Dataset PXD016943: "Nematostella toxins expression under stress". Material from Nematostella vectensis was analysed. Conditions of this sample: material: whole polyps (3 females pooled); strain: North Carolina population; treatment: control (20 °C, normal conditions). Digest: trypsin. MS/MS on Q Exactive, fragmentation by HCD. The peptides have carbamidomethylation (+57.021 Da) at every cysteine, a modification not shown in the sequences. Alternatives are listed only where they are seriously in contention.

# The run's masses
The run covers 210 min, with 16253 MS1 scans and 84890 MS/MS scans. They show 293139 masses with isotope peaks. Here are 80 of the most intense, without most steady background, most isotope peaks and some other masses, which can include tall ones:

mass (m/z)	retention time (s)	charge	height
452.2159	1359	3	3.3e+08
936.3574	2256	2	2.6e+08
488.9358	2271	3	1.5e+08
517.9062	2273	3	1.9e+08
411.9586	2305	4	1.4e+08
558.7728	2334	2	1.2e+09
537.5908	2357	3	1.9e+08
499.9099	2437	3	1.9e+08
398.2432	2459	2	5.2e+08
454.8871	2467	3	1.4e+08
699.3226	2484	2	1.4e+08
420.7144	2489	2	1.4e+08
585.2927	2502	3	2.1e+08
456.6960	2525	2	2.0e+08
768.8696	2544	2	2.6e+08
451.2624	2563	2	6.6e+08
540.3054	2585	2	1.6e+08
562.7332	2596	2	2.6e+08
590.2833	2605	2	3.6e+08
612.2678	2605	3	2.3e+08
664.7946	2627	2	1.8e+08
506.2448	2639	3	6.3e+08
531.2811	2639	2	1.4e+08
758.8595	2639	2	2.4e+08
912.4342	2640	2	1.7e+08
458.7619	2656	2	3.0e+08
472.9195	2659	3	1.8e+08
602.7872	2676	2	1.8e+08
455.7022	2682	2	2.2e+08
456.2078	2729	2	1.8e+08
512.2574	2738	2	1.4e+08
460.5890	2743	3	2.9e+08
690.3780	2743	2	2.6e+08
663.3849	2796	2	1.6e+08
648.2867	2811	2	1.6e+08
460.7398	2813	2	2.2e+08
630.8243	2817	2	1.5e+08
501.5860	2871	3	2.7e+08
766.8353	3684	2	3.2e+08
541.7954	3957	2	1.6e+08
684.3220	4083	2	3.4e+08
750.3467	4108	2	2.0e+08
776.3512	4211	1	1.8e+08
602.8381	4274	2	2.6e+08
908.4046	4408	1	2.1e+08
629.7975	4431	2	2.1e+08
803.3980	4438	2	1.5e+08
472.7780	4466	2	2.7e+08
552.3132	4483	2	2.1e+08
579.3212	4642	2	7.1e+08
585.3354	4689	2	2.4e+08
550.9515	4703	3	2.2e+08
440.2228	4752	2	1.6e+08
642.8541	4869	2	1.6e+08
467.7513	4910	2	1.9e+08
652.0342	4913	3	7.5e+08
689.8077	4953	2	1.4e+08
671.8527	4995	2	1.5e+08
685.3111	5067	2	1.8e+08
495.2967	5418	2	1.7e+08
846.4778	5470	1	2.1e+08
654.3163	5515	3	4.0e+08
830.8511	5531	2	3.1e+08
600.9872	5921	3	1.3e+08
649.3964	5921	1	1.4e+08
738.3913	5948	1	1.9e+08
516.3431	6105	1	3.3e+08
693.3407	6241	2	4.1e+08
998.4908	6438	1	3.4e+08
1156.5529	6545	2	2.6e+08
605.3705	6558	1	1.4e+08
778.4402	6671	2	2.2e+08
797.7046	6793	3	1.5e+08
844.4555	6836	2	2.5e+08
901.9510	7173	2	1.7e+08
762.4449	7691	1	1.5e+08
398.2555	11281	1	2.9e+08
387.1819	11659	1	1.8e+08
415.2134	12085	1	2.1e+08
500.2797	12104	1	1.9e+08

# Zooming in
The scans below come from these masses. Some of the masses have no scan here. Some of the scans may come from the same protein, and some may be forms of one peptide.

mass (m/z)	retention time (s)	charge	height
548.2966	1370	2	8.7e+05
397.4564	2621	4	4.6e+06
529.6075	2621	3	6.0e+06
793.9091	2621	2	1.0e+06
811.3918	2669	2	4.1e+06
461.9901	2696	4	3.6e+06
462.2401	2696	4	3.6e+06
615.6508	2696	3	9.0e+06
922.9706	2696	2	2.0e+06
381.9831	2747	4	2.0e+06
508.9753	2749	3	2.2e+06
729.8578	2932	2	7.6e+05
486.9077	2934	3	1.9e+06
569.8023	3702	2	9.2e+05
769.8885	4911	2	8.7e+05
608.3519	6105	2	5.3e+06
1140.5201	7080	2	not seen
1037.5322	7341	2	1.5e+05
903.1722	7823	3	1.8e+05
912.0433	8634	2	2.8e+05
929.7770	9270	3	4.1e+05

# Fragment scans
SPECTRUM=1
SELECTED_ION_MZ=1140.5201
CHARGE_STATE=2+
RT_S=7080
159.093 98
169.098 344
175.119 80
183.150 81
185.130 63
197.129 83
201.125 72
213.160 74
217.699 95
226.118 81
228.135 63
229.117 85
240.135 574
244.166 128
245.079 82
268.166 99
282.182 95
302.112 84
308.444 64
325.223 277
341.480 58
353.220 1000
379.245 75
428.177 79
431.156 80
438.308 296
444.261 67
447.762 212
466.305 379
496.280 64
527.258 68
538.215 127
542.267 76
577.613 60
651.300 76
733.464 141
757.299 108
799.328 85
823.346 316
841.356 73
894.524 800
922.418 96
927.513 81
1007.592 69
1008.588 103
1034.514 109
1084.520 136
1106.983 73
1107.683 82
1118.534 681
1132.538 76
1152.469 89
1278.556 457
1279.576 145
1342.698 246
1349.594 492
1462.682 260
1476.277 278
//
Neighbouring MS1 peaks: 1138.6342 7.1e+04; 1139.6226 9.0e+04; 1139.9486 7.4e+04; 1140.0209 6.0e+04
Best candidate: LSADDEWLACPVVGDICCAK isolated at M+1
ID confidence: probable
Other candidates: none in contention
Protein: Tudor domain-containing protein (NEMVEDRAFT_v1g245679, A7SJJ0)
Marked peaks:
| m/z | ion |
|---|---|
| 159.093 | Imm-W |
| 201.125 | b2 |
| 244.166 | a3 |
| 353.220 | int. PVVG |
| 431.156 | int. DEW |
| 538.215 | y4 |
| 651.300 | y5 |
| 799.328 | b7-H2O |
| 823.346 | y7 |
| 922.418 | y8 |
| 1118.534 | y10 |
| 1278.556 | y11 |
| 1349.594 | y12 |
| 1462.682 | y13 |

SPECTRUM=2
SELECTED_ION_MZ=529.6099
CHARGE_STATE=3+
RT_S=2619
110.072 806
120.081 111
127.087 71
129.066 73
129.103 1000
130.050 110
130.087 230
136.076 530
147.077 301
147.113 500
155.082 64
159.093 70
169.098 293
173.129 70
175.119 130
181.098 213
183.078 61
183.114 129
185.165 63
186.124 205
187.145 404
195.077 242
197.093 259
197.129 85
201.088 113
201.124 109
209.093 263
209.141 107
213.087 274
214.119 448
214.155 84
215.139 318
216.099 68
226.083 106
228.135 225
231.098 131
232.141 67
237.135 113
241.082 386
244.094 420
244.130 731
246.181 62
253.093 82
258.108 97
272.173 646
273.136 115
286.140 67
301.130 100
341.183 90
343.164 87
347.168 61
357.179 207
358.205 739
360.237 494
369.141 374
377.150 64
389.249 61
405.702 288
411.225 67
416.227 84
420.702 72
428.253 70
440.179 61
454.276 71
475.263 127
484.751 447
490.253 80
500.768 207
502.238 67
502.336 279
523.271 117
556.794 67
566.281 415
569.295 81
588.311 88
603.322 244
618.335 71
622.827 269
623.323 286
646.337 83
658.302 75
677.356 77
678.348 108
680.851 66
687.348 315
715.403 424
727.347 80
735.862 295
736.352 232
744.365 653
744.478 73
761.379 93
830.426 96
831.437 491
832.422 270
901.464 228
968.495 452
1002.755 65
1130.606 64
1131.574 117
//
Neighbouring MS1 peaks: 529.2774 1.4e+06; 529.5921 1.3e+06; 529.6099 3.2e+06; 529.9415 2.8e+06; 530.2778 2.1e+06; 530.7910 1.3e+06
Best candidate: VNELYHDLQDGRK
ID confidence: probable
Other candidates: none in contention
Protein: Spectrin beta chain (NEMVEDRAFT_v1g165235, A7S1C0)
Marked peaks:
| m/z | ion |
|---|---|
| 110.072 | Imm-H |
| 129.103 | y1-H2O |
| 130.087 | y1-NH3 |
| 136.076 | Imm-Y |
| 147.113 | y1 |
| 186.124 | a2 |
| 197.093 | b2-NH3 |
| 214.119 | b2 |
| 343.164 | b3 |
| 357.179 | int. NEL |
| 360.237 | y3 |
| 416.227 | y7²⁺ |
| 475.263 | y4 |
| 484.751 | y8²⁺ |
| 566.281 | y9²⁺ |
| 603.322 | y5 |
| 622.827 | y10²⁺ |
| 623.323 | y10²⁺ iso1 |
| 678.348 | y11-H2O²⁺ |
| 687.348 | y11²⁺ |
| 735.862 | y12-NH3²⁺ |
| 744.365 | y12²⁺ |
| 831.437 | y7 |
| 968.495 | y8 |
| 1131.574 | y9 |
Likely interfering peptide: EEQAEVADPKDLDK (3+, m/z 529.59): y4 490.253, y6 715.403, y7 830.426, y8 901.464

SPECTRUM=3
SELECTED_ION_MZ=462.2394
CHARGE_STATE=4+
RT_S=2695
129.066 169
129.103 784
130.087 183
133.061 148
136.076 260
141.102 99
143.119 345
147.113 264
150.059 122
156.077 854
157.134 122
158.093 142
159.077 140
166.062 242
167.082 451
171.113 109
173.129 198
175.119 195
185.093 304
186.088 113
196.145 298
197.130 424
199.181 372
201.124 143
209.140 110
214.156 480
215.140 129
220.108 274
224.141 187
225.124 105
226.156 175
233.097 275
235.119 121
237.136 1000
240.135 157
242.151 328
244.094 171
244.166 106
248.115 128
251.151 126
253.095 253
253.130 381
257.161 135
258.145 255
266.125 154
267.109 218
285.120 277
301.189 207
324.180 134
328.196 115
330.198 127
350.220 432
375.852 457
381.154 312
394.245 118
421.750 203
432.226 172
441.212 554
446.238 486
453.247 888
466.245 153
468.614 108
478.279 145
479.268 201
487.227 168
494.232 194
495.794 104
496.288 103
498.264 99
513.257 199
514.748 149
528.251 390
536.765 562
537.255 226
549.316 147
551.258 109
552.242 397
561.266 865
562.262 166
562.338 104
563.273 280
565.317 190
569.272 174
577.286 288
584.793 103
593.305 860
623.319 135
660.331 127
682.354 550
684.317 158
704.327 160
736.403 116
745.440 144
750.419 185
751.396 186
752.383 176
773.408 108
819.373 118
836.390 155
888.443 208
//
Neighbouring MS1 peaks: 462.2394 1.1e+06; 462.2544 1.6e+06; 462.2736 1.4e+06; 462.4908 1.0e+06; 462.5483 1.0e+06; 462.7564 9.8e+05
Best candidate: VHLENVGAHDIVDGNQK isolated at M+1
ID confidence: secure
Other candidates: none in contention
Protein: Spectrin beta chain (NEMVEDRAFT_v1g165235, A7S1C0)
Marked peaks:
| m/z | ion |
|---|---|
| 129.103 | y1-H2O |
| 130.087 | y1-NH3 |
| 147.113 | y1 |
| 209.140 | a2 |
| 237.136 | b2 |
| 240.135 | b4²⁺ |
| 257.161 | y2-H2O |
| 258.145 | y2-NH3 |
| 266.125 | int. GAH |
| 350.220 | b3 |
| 381.154 | int. GAHD |
| 446.238 | y4 |
| 479.268 | b4 |
| 513.257 | y9²⁺ |
| 528.251 | b10-NH3²⁺ |
| 536.765 | b10²⁺ |
| 561.266 | y5 |
| 577.286 | y11²⁺ |
| 584.793 | b11-NH3²⁺ |
| 593.305 | b5 |
| 660.331 | y6 |
| 888.443 | y8 |

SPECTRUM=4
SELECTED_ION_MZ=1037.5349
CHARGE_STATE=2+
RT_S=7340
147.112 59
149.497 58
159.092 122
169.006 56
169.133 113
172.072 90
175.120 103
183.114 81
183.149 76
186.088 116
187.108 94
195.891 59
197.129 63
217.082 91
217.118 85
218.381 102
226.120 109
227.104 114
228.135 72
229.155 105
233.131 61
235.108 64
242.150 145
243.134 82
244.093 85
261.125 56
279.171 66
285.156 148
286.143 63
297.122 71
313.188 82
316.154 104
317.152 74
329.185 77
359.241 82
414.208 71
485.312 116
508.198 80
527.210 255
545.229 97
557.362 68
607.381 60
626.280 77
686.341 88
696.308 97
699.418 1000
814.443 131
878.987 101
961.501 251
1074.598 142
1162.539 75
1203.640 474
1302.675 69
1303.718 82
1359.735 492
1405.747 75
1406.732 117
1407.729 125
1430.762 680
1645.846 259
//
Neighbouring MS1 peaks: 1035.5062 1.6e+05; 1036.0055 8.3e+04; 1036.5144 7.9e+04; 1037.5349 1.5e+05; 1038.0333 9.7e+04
Best candidate: SVDADGVAGVELFDPSGVAIR
ID confidence: secure
Other candidates: none in contention
Protein: Tudor domain-containing protein (NEMVEDRAFT_v1g245679, A7SJJ0)
Marked peaks:
| m/z | ion |
|---|---|
| 175.120 | y1 |
| 187.108 | b2 |
| 228.135 | int. GVA |
| 243.134 | int. EL |
| 244.093 | int. ADG |
| 285.156 | int. GVAG |
| 286.143 | int. VDA |
| 359.241 | y3 |
| 527.210 | b6-H2O |
| 545.229 | b6 |
| 626.280 | b7-H2O |
| 699.418 | y7 |
| 814.443 | y8 |
| 1074.598 | y10 |
| 1203.640 | y11 |
| 1359.735 | y13 |
| 1430.762 | y14 |

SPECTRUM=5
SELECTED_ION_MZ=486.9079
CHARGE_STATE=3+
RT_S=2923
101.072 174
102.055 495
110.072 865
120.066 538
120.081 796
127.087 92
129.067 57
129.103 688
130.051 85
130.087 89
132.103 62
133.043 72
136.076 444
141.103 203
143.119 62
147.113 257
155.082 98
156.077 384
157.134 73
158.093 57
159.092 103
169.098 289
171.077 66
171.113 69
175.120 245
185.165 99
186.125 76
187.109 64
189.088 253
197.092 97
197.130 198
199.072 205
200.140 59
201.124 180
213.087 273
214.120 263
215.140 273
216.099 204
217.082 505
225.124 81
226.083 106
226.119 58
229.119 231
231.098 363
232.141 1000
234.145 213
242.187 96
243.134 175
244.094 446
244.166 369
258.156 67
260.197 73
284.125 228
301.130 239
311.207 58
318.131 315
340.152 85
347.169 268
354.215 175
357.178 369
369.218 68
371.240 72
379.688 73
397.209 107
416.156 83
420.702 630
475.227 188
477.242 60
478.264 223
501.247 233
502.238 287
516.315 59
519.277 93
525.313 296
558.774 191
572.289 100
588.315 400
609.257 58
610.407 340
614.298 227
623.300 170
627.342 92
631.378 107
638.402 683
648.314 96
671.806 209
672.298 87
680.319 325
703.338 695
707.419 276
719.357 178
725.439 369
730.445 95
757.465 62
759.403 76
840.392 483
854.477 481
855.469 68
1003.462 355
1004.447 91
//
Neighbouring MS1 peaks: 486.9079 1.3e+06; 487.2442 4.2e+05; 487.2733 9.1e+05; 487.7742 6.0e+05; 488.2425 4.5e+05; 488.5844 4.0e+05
Compared with scan 2, the neutral mass is about 128.11 Da lighter. The peaks in common include scan 2's b2. Shifted by that mass, divided by the ion's charge: scan 2's y5 to 475.227 (y4 here), y7 to 703.338 (y6 here), y8 to 840.392 (y7 here), y8²⁺ to 420.702 (y7²⁺ here), y9 to 1003.462 (y8 here).
Best candidate: VNELYHDLQDGR
ID confidence: secure
Other candidates: none in contention
Protein: Spectrin beta chain (NEMVEDRAFT_v1g165235, A7S1C0)
Marked peaks:
| m/z | ion |
|---|---|
| 101.072 | Imm-Q |
| 102.055 | Imm-E |
| 110.072 | Imm-H |
| 136.076 | Imm-Y |
| 158.093 | y1-NH3 |
| 175.120 | y1 |
| 186.125 | a2 |
| 197.092 | b2-NH3 |
| 214.120 | b2 |
| 232.141 | y2 |
| 347.169 | y3 |
| 357.178 | int. NEL |
| 416.156 | int. YHD |
| 420.702 | y7²⁺ |
| 475.227 | y4 |
| 502.238 | y8²⁺ |
| 558.774 | y9²⁺ |
| 588.315 | y5 |
| 614.298 | y10-H2O²⁺ |
| 623.300 | y10²⁺ |
| 671.806 | y11-NH3²⁺ |
| 680.319 | y11²⁺ |
| 703.338 | y6 |
| 840.392 | y7 |
| 1003.462 | y8 |

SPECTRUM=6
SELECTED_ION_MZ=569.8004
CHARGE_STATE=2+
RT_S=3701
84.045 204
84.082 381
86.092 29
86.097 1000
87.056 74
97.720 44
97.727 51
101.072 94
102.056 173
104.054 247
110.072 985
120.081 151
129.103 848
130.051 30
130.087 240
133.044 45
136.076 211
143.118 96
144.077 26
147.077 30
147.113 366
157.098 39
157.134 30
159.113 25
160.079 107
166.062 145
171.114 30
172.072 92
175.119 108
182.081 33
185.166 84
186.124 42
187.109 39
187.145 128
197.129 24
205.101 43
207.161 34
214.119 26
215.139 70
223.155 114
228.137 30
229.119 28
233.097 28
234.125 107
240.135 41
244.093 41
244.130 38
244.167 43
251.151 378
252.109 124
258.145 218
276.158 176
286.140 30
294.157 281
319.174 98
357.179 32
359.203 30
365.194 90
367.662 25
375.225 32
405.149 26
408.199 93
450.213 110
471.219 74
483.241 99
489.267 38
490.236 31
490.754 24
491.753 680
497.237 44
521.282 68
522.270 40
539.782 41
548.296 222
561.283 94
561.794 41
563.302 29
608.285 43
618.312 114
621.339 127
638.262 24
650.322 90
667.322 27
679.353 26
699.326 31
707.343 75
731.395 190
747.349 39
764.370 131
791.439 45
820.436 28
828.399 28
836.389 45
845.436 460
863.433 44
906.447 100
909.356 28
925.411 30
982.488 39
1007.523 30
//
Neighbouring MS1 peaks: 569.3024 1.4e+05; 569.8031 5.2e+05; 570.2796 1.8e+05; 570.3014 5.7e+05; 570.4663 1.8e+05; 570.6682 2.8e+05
Best candidate: [+43.0058]-IHNLENVEK
ID confidence: probable
Other candidates: none in contention
Protein: Spectrin beta chain (NEMVEDRAFT_v1g165235, A7S1C0)
Marked peaks:
| m/z | ion |
|---|---|
| 84.045 | Imm-E-H2O |
| 84.082 | Imm-K-NH3 |
| 86.097 | Imm-L/I |
| 87.056 | Imm-N |
| 102.056 | Imm-E |
| 110.072 | Imm-H |
| 129.103 | a1 |
| 130.087 | y1-NH3 |
| 147.113 | y1 |
| 157.098 | b1 |
| 186.124 | int. NV-CO |
| 214.119 | int. NV |
| 228.137 | int. NL |
| 229.119 | int. VE |
| 244.093 | int. EN |
| 252.109 | int. HN |
| 258.145 | y2-H2O |
| 276.158 | y2 |
| 294.157 | b2 |
| 357.179 | int. NLE |
| 365.194 | int. HNL |
| 375.225 | y3 |
| 408.199 | b3 |
| 471.219 | int. NLEN |
| 483.241 | y8-NH3²⁺ |
| 489.267 | y4 |
| 491.753 | y8²⁺ |
| 521.282 | b4 |
| 561.283 | precursor-NH3²⁺ |
| 618.312 | y5 |
| 650.322 | b5 |
| 731.395 | y6 |
| 747.349 | b6-NH3 |
| 764.370 | b6 |
| 845.436 | y7 |
| 863.433 | b7 |
| 982.488 | y8 |

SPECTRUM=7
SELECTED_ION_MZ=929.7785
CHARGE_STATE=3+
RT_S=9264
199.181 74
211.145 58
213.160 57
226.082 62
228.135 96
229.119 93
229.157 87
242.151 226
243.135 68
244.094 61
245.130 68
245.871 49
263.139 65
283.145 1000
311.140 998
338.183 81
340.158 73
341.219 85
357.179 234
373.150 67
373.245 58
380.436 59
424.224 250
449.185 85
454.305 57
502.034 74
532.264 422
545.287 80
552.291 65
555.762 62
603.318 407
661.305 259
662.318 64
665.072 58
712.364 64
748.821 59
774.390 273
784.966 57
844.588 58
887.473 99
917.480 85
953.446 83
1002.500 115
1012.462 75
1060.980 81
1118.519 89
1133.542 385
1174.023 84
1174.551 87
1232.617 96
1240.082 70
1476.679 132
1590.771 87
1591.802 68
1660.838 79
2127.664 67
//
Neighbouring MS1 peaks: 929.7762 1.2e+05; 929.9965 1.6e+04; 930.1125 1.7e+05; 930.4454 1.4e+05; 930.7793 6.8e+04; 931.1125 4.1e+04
Best candidate: FYLQDSQSASALDEVMDLLEGHYR
ID confidence: secure
Other candidates: none in contention
Protein: Tudor domain-containing protein (NEMVEDRAFT_v1g245679, A7SJJ0)
Marked peaks:
| m/z | ion |
|---|---|
| 229.119 | int. LD |
| 242.151 | int. LQ |
| 243.135 | int. LE |
| 244.094 | int. QD |
| 283.145 | a2 |
| 311.140 | b2 |
| 338.183 | y2 |
| 357.179 | int. LQD |
| 424.224 | b3 |
| 532.264 | y4 |
| 661.305 | y5 |
| 774.390 | y6 |
| 887.473 | y7 |
| 953.446 | y17²⁺ |
| 1002.500 | y8 |
| 1118.519 | y20²⁺ |
| 1133.542 | y9 |
| 1174.023 | y21-NH3²⁺ |
| 1232.617 | y10 |
| 1476.679 | y12 |

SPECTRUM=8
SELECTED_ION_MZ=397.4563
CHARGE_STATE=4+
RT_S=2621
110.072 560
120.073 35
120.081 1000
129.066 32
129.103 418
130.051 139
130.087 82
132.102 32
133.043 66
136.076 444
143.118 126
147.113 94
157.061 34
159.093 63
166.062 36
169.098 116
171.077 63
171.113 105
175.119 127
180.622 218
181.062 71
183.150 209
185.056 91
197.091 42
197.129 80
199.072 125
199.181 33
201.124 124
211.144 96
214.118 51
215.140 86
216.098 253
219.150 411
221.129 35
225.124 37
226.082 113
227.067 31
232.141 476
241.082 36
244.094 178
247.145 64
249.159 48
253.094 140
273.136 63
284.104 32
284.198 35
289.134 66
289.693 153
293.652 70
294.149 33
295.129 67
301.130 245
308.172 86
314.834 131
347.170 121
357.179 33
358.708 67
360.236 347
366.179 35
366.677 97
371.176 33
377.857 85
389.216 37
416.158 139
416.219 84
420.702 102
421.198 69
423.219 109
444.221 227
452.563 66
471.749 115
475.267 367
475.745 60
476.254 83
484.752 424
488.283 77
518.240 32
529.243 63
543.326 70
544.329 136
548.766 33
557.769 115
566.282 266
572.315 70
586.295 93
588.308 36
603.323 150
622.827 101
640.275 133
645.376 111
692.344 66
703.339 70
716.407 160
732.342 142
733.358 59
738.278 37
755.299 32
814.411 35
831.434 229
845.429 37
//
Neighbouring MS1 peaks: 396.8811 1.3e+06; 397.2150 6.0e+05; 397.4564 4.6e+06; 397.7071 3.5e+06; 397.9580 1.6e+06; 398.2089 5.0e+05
Same neutral mass as scan 2, at another charge and at about the same time. Shared peaks include scan 2's y3, y4, y5, y7, y7²⁺, y8²⁺, y9²⁺ and y10²⁺.
Best candidate: VNELYHDLQDGRK
ID confidence: secure
Other candidates: none in contention
Protein: Spectrin beta chain (NEMVEDRAFT_v1g165235, A7S1C0)
Marked peaks:
| m/z | ion |
|---|---|
| 110.072 | Imm-H |
| 129.103 | y1-H2O |
| 130.087 | y1-NH3 |
| 136.076 | Imm-Y |
| 147.113 | y1 |
| 159.093 | y4³⁺ |
| 180.622 | y3²⁺ |
| 197.091 | b2-NH3 |
| 214.118 | b2 |
| 293.652 | y5-NH3²⁺ |
| 357.179 | int. NEL |
| 358.708 | y6²⁺ |
| 360.236 | y3 |
| 366.179 | int. HDL |
| 377.857 | y9³⁺ |
| 416.158 | int. YHD |
| 416.219 | y7²⁺ |
| 475.267 | y4 |
| 475.745 | y8-H2O²⁺ |
| 484.752 | y8²⁺ |
| 529.243 | int. LYHD |
| 557.769 | y9-NH3²⁺ |
| 566.282 | y9²⁺ |
| 586.295 | y5-NH3 |
| 603.323 | y5 |
| 622.827 | y10²⁺ |
| 716.407 | y6 |
| 814.411 | y7-NH3 |
| 831.434 | y7 |

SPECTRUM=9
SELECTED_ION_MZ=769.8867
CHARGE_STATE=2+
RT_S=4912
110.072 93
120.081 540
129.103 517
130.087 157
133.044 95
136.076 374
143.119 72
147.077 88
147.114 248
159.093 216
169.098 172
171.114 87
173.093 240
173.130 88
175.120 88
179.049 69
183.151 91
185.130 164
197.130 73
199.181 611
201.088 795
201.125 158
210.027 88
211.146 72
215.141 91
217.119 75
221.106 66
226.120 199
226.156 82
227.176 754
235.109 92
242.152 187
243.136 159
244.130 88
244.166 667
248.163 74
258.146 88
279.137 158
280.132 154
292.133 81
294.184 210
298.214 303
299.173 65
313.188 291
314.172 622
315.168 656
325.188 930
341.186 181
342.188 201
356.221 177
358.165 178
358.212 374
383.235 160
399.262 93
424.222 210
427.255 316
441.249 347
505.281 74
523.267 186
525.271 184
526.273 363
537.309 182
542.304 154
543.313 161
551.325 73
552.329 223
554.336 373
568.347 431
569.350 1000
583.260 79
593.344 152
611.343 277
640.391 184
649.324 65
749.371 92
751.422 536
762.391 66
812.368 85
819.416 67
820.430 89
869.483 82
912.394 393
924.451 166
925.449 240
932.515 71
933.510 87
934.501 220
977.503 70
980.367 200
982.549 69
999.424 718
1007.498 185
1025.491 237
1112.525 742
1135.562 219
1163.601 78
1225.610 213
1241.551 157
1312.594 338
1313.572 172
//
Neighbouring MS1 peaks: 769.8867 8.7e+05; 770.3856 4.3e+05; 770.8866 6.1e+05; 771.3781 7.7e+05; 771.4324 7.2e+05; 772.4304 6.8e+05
Best candidate: AEILSTSEDGVYVR
ID confidence: probable
Other candidates: none in contention
Protein: Tudor domain-containing protein (NEMVEDRAFT_v1g245679, A7SJJ0)
Marked peaks:
| m/z | ion |
|---|---|
| 136.076 | Imm-Y |
| 173.093 | a2 |
| 175.120 | y1 |
| 201.088 | b2 |
| 314.172 | b3 |
| 399.262 | a4 |
| 427.255 | b4 |
| 593.344 | y5 |
| 924.451 | y8 |
| 1025.491 | y9 |
| 1112.525 | y10 |
| 1225.610 | y11 |

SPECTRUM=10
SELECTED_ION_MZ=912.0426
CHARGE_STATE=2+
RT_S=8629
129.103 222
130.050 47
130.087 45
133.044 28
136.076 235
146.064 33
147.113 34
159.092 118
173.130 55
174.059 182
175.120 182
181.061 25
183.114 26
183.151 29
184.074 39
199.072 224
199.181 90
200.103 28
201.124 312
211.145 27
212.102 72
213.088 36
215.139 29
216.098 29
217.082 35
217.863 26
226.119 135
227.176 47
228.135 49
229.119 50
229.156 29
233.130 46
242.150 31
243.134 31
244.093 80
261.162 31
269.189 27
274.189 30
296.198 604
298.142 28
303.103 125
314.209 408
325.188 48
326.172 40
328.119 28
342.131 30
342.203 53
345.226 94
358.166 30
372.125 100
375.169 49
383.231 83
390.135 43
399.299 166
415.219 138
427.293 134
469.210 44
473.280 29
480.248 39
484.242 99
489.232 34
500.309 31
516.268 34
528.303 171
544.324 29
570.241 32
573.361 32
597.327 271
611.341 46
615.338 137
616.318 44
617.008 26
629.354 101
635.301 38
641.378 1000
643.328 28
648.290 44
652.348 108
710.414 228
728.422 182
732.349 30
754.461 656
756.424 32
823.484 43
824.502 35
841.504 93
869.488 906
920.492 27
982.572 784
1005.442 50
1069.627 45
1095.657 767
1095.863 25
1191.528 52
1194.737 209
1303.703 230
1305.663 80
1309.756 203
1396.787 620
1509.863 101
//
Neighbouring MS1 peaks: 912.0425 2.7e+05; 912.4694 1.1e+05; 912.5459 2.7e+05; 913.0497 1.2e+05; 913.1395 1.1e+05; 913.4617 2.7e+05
Best candidate: LSLISDVLLDLPAQAVR
ID confidence: secure
Other candidates: none in contention
Protein: Tudor domain-containing protein (NEMVEDRAFT_v1g245679, A7SJJ0)
Marked peaks:
| m/z | ion |
|---|---|
| 173.130 | a2 |
| 175.120 | y1 |
| 183.114 | b2-H2O |
| 183.151 | int. LP-CO |
| 199.181 | int. LI-CO |
| 200.103 | int. AQ |
| 201.124 | b2 |
| 211.145 | int. LP |
| 227.176 | int. LI |
| 229.119 | int. LD |
| 274.189 | y2 |
| 296.198 | b3-H2O |
| 314.209 | b3 |
| 326.172 | int. DLP |
| 342.203 | int. LLD |
| 345.226 | y3 |
| 399.299 | a4 |
| 415.219 | int. ISDV |
| 427.293 | b4 |
| 473.280 | y4 |
| 544.324 | y5 |
| 611.341 | b6-H2O |
| 629.354 | b6 |
| 641.378 | y6 |
| 710.414 | b7-H2O |
| 728.422 | b7 |
| 754.461 | y7 |
| 841.504 | b8 |
| 869.488 | y8 |
| 982.572 | y9 |
| 1069.627 | b10 |
| 1095.657 | y10 |
| 1194.737 | y11 |
| 1309.756 | y12 |
| 1396.787 | y13 |
| 1509.863 | y14 |

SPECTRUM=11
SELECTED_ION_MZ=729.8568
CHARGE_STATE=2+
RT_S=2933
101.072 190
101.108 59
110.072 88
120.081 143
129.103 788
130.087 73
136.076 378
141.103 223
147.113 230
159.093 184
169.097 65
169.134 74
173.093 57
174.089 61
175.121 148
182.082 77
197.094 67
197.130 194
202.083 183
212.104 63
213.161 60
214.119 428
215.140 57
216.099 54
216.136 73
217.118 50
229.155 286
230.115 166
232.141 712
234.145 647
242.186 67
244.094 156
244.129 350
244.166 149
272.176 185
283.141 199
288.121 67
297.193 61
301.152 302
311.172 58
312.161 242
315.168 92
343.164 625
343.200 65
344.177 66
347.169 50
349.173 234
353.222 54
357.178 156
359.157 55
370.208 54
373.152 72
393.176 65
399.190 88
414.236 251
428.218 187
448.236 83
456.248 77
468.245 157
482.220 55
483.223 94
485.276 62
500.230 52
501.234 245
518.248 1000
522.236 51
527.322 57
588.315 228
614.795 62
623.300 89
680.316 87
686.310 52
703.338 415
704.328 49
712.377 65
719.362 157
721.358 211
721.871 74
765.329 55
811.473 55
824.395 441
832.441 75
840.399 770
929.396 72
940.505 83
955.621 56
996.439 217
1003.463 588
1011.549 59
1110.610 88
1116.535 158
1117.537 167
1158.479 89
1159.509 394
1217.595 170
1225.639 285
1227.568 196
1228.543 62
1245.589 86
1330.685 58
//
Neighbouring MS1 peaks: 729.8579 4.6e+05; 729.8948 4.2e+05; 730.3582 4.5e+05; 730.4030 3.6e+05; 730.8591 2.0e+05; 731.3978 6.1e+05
Same neutral mass as scan 5, at another charge and at about the same time. Shared peaks include scan 5's y2, y3, y5, y6, y7, y8, y10²⁺ and y11²⁺.
Best candidate: VNELYHDLQDGR
ID confidence: secure
Other candidates: none in contention
Protein: Spectrin beta chain (NEMVEDRAFT_v1g165235, A7S1C0)
Marked peaks:
| m/z | ion |
|---|---|
| 101.072 | Imm-Q |
| 110.072 | Imm-H |
| 136.076 | Imm-Y |
| 175.121 | y1 |
| 197.094 | b2-NH3 |
| 214.119 | b2 |
| 232.141 | y2 |
| 315.168 | a3 |
| 343.164 | b3 |
| 347.169 | y3 |
| 357.178 | int. NEL |
| 456.248 | b4 |
| 588.315 | y5 |
| 623.300 | y10²⁺ |
| 680.316 | y11²⁺ |
| 686.310 | y6-NH3 |
| 703.338 | y6 |
| 840.399 | y7 |
| 1003.463 | y8 |
| 1116.535 | y9 |
| 1117.537 | y9 iso1 |
| 1227.568 | b10 |
| 1245.589 | y10 |

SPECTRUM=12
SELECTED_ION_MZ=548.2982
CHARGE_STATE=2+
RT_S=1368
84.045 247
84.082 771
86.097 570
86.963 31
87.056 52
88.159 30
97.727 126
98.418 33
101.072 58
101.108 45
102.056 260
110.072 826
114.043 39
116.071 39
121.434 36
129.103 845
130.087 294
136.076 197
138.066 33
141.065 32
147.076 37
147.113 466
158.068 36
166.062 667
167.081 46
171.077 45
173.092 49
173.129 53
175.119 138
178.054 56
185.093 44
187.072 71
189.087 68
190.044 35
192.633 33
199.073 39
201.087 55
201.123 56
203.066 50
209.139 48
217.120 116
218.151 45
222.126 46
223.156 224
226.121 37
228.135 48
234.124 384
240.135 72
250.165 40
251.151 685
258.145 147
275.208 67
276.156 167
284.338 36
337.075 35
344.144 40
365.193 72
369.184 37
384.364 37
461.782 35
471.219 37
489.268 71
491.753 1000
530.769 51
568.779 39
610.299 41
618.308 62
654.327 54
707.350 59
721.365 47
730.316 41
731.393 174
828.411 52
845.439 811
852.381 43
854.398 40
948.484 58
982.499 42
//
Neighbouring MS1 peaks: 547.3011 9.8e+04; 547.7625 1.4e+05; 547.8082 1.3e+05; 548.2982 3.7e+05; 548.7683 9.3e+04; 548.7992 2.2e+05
Against scan 6, this peptide measures about 43.00 Da lighter. Recurring here: scan 6's y1, y2, y4, y5, y6, y7, y8 and y8²⁺. Moved by the same mass: that scan's b2 to 251.151, b3 to 365.193, b6 to 721.365.
Best candidate: IHNLENVEK
ID confidence: secure
Other candidates: none in contention
Protein: Spectrin beta chain (NEMVEDRAFT_v1g165235, A7S1C0)
Marked peaks:
| m/z | ion |
|---|---|
| 84.045 | Imm-E-H2O |
| 84.082 | Imm-K-NH3 |
| 86.097 | Imm-L/I |
| 87.056 | Imm-N |
| 101.108 | Imm-K |
| 102.056 | Imm-E |
| 110.072 | Imm-H |
| 129.103 | y1-H2O |
| 130.087 | y1-NH3 |
| 147.113 | y1 |
| 223.156 | a2 |
| 228.135 | int. NL |
| 251.151 | b2 |
| 258.145 | y2-H2O |
| 276.156 | y2 |
| 365.193 | b3 |
| 471.219 | int. NLEN |
| 489.268 | y4 |
| 491.753 | y8²⁺ |
| 618.308 | y5 |
| 721.365 | b6 |
| 731.393 | y6 |
| 828.411 | y7-NH3 |
| 845.439 | y7 |
| 982.499 | y8 |

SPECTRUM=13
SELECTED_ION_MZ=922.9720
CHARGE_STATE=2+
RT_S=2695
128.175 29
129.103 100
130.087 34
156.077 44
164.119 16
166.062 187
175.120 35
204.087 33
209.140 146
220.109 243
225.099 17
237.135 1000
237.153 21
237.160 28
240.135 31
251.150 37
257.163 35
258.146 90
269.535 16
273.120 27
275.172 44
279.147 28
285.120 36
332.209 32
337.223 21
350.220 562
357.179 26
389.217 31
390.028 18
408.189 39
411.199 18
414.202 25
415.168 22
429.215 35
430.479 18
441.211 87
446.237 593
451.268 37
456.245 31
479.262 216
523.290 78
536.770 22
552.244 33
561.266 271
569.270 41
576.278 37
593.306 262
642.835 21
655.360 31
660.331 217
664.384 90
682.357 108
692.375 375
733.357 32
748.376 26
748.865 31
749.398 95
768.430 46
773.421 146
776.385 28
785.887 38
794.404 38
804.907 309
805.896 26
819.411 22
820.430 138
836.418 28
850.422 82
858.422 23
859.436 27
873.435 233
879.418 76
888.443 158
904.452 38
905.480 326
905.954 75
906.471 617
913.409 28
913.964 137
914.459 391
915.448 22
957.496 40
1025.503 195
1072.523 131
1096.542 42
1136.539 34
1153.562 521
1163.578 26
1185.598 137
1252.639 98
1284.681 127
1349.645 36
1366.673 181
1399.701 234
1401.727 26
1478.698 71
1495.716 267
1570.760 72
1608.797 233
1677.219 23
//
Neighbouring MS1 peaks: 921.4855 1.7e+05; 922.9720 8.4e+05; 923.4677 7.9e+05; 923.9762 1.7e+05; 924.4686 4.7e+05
Best candidate: VHLENVGAHDIVDGNQK
ID confidence: secure
Other candidates: none in contention
Protein: Spectrin beta chain (NEMVEDRAFT_v1g165235, A7S1C0)
Marked peaks:
| m/z | ion |
|---|---|
| 129.103 | y1-H2O |
| 130.087 | y1-NH3 |
| 209.140 | a2 |
| 237.135 | b2 |
| 251.150 | int. HL |
| 257.163 | y2-H2O |
| 258.146 | y2-NH3 |
| 275.172 | y2 |
| 332.209 | b3-H2O |
| 350.220 | b3 |
| 357.179 | int. LEN |
| 389.217 | y3 |
| 429.215 | y4-NH3 |
| 446.237 | y4 |
| 451.268 | a4 |
| 456.245 | int. LENV |
| 479.262 | b4 |
| 536.770 | b10²⁺ |
| 561.266 | y5 |
| 576.278 | b5-NH3 |
| 593.306 | b5 |
| 642.835 | b12²⁺ |
| 660.331 | y6 |
| 664.384 | a6 |
| 692.375 | b6 |
| 749.398 | b7 |
| 773.421 | y7 |
| 785.887 | b15²⁺ |
| 804.907 | y15²⁺ |
| 820.430 | b8 |
| 873.435 | y16²⁺ |
| 888.443 | y8 |
| 913.964 | precursor-H2O²⁺ |
| 914.459 | precursor-NH3²⁺ |
| 957.496 | b9 |
| 1025.503 | y9 |
| 1072.523 | b10 |
| 1096.542 | y10 |
| 1136.539 | y11-NH3 |
| 1153.562 | y11 |
| 1185.598 | b11 |
| 1252.639 | y12 |
| 1284.681 | b12 |
| 1349.645 | y13-NH3 |
| 1366.673 | y13 |
| 1399.701 | b13 |
| 1478.698 | y14-NH3 |
| 1495.716 | y14 |
| 1570.760 | b15 |
| 1608.797 | y15 |

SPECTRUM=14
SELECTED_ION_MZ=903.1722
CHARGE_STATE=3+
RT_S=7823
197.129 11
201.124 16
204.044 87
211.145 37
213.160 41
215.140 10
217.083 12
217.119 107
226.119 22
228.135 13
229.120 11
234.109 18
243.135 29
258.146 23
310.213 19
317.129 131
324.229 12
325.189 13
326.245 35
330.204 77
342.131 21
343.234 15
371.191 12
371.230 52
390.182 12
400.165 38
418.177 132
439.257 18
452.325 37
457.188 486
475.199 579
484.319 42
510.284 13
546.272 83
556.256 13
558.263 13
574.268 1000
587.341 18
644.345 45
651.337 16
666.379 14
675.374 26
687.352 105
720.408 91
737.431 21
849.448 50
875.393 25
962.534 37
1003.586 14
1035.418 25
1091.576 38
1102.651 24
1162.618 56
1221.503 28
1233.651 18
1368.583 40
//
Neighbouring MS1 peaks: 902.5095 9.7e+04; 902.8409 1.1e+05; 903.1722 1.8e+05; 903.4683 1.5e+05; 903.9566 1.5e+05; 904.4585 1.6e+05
Best candidate: KPIIPEDPIVLEQAAELEPLSFTR isolated at M+2
ID confidence: probable
Other candidates: none in contention
Protein: Tudor domain-containing protein (NEMVEDRAFT_v1g245679, A7SJJ0)
Marked peaks:
| m/z | ion |
|---|---|
| 452.325 | b4 |
| 720.408 | y6 |
| 849.448 | y7 |
| 962.534 | y8 |
| 1003.586 | b9 |
| 1091.576 | y9 |
| 1102.651 | b10 |
| 1162.618 | y10 |
| 1233.651 | y11 |

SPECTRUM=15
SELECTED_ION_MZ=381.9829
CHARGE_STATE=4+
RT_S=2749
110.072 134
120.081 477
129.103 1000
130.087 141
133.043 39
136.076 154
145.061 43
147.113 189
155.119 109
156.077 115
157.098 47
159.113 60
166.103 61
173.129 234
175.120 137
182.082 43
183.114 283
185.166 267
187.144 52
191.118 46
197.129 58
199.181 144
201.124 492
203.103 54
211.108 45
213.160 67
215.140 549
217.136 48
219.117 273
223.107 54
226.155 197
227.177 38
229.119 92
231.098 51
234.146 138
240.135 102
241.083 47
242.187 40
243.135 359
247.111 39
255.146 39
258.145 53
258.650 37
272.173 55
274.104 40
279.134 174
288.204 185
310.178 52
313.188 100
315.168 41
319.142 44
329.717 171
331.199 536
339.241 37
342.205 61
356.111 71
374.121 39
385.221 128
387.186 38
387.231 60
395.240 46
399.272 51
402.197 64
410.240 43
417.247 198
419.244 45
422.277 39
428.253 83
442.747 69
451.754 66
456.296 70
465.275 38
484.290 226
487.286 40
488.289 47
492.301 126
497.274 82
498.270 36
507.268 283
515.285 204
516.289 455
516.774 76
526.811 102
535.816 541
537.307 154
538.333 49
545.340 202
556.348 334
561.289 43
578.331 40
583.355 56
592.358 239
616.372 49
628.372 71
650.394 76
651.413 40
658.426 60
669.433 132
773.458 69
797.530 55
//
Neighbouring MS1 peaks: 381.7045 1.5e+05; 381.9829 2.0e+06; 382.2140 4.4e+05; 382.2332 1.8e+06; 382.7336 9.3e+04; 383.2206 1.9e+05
Best candidate: LEVLSGEKLPKPSK
ID confidence: secure
Other candidates: none in contention
Protein: Spectrin beta chain (NEMVEDRAFT_v1g165235, A7S1C0)
Marked peaks:
| m/z | ion |
|---|---|
| 129.103 | y1-H2O |
| 130.087 | y1-NH3 |
| 147.113 | y1 |
| 157.098 | y3-H2O²⁺ |
| 166.103 | y3²⁺ |
| 215.140 | a2 |
| 234.146 | y2 |
| 240.135 | int. LSG-H2O |
| 243.135 | b2 |
| 258.145 | int. LSG |
| 274.104 | int. SGE |
| 313.188 | y3-H2O |
| 315.168 | int. GEK |
| 331.199 | y3 |
| 339.241 | int. KLP |
| 342.205 | b3 |
| 387.186 | int. LSGE |
| 395.240 | y11³⁺ |
| 402.197 | int. SGEK |
| 410.240 | int. PKPS |
| 428.253 | int. GEKL |
| 492.301 | y9²⁺ |
| 526.811 | y10-H2O²⁺ |
| 535.816 | y10²⁺ |
| 538.333 | y5-H2O |
| 556.348 | y5 |
| 583.355 | y11-H2O²⁺ |
| 592.358 | y11²⁺ |
| 669.433 | y6 |
| 797.530 | y7 |

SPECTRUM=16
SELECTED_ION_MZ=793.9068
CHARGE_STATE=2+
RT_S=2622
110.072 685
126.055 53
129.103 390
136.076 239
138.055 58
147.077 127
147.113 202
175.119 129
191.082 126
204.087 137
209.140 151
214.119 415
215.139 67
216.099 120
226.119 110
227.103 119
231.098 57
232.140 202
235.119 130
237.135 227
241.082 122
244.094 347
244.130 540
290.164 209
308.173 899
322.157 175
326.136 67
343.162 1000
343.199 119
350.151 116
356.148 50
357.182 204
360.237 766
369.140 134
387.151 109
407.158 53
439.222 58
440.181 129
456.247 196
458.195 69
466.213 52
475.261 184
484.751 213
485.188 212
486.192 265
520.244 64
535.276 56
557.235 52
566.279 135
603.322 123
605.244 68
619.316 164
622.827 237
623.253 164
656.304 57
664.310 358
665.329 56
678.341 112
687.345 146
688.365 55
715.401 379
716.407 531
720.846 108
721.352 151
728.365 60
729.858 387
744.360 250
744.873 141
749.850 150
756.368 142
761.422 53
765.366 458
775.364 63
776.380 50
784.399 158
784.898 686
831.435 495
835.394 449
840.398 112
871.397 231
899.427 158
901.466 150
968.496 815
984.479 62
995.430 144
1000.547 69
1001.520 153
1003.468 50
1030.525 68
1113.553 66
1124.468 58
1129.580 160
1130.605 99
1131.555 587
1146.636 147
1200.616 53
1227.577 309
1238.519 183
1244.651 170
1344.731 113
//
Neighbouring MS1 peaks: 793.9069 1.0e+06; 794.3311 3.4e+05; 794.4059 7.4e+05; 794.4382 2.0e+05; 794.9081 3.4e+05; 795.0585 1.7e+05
The same neutral mass as scan 8, in a different charge state and at about the same time. Recurring here: scan 8's y3, y4, y5, y6, y7, y8²⁺, y9²⁺ and y10²⁺.
Best candidate: VNELYHDLQDGRK
ID confidence: secure
Other candidates: none in contention
Protein: Spectrin beta chain (NEMVEDRAFT_v1g165235, A7S1C0)
Marked peaks:
| m/z | ion |
|---|---|
| 110.072 | Imm-H |
| 129.103 | y1-H2O |
| 136.076 | Imm-Y |
| 147.113 | y1 |
| 214.119 | b2 |
| 216.099 | int. NE-CO |
| 244.094 | int. NE |
| 326.136 | b3-NH3 |
| 343.162 | b3 |
| 360.237 | y3 |
| 439.222 | b4-NH3 |
| 456.247 | b4 |
| 475.261 | y4 |
| 484.751 | y8²⁺ |
| 520.244 | int. NELY |
| 566.279 | y9²⁺ |
| 603.322 | y5 |
| 619.316 | b5 |
| 622.827 | y10²⁺ |
| 678.341 | y11-H2O²⁺ |
| 687.345 | y11²⁺ |
| 716.407 | y6 |
| 720.846 | b12²⁺ |
| 721.352 | b12²⁺ iso1 |
| 744.360 | y12²⁺ |
| 756.368 | b6 |
| 784.898 | precursor-H2O²⁺ |
| 831.435 | y7 |
| 871.397 | b7 |
| 968.496 | y8 |
| 984.479 | b8 |
| 1113.553 | y9-H2O |
| 1131.555 | y9 |
| 1227.577 | b10 |
| 1244.651 | y10 |
Likely interfering peptide: EEQAEVADPKDLDK (2+, m/z 793.88): b3 387.151, y6 715.401, y8 901.466, y10 1129.580, y11 1200.616

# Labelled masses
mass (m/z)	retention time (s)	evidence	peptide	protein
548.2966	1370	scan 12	IHNLENVEK	Spectrin beta chain (A7S1C0)
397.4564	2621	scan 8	VNELYHDLQDGRK	Spectrin beta chain (A7S1C0)
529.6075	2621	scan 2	VNELYHDLQDGRK	Spectrin beta chain (A7S1C0)
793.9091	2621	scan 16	VNELYHDLQDGRK	Spectrin beta chain (A7S1C0)
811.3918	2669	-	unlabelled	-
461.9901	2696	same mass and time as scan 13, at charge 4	VHLENVGAHDIVDGNQK	Spectrin beta chain (A7S1C0)
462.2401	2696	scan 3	VHLENVGAHDIVDGNQK isolated at M+1	Spectrin beta chain (A7S1C0)
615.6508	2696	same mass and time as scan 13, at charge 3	VHLENVGAHDIVDGNQK	Spectrin beta chain (A7S1C0)
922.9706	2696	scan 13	VHLENVGAHDIVDGNQK	Spectrin beta chain (A7S1C0)
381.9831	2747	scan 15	LEVLSGEKLPKPSK	Spectrin beta chain (A7S1C0)
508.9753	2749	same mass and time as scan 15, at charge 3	LEVLSGEKLPKPSK	Spectrin beta chain (A7S1C0)
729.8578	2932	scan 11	VNELYHDLQDGR	Spectrin beta chain (A7S1C0)
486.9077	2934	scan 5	VNELYHDLQDGR	Spectrin beta chain (A7S1C0)
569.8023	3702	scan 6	[+43.0058]-IHNLENVEK	Spectrin beta chain (A7S1C0)
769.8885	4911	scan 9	AEILSTSEDGVYVR	Tudor domain-containing protein (A7SJJ0)
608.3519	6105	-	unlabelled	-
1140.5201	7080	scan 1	LSADDEWLACPVVGDICCAK isolated at M+1	Tudor domain-containing protein (A7SJJ0)
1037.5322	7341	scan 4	SVDADGVAGVELFDPSGVAIR	Tudor domain-containing protein (A7SJJ0)
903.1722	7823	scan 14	KPIIPEDPIVLEQAAELEPLSFTR isolated at M+2	Tudor domain-containing protein (A7SJJ0)
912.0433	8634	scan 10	LSLISDVLLDLPAQAVR	Tudor domain-containing protein (A7SJJ0)
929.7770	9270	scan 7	FYLQDSQSASALDEVMDLLEGHYR	Tudor domain-containing protein (A7SJJ0)

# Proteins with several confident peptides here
- Scans 1, 4, 7, 9, 10 and 14: 6 peptides of Tudor domain-containing protein (NEMVEDRAFT_v1g245679, A7SJJ0). These scans cover residues 499-518, 1068-1091, 1199-1219, 2338-2354, 2597-2620 and 2903-2916 of its 4037 residues.
- Scans 2, 3, 5, 6, 8, 11, 12, 13, 15 and 16: 5 peptides of Spectrin beta chain (NEMVEDRAFT_v1g165235, A7S1C0). These scans cover residues 45-57, 62-75, 80-88 and 98-114 of its 2297 residues.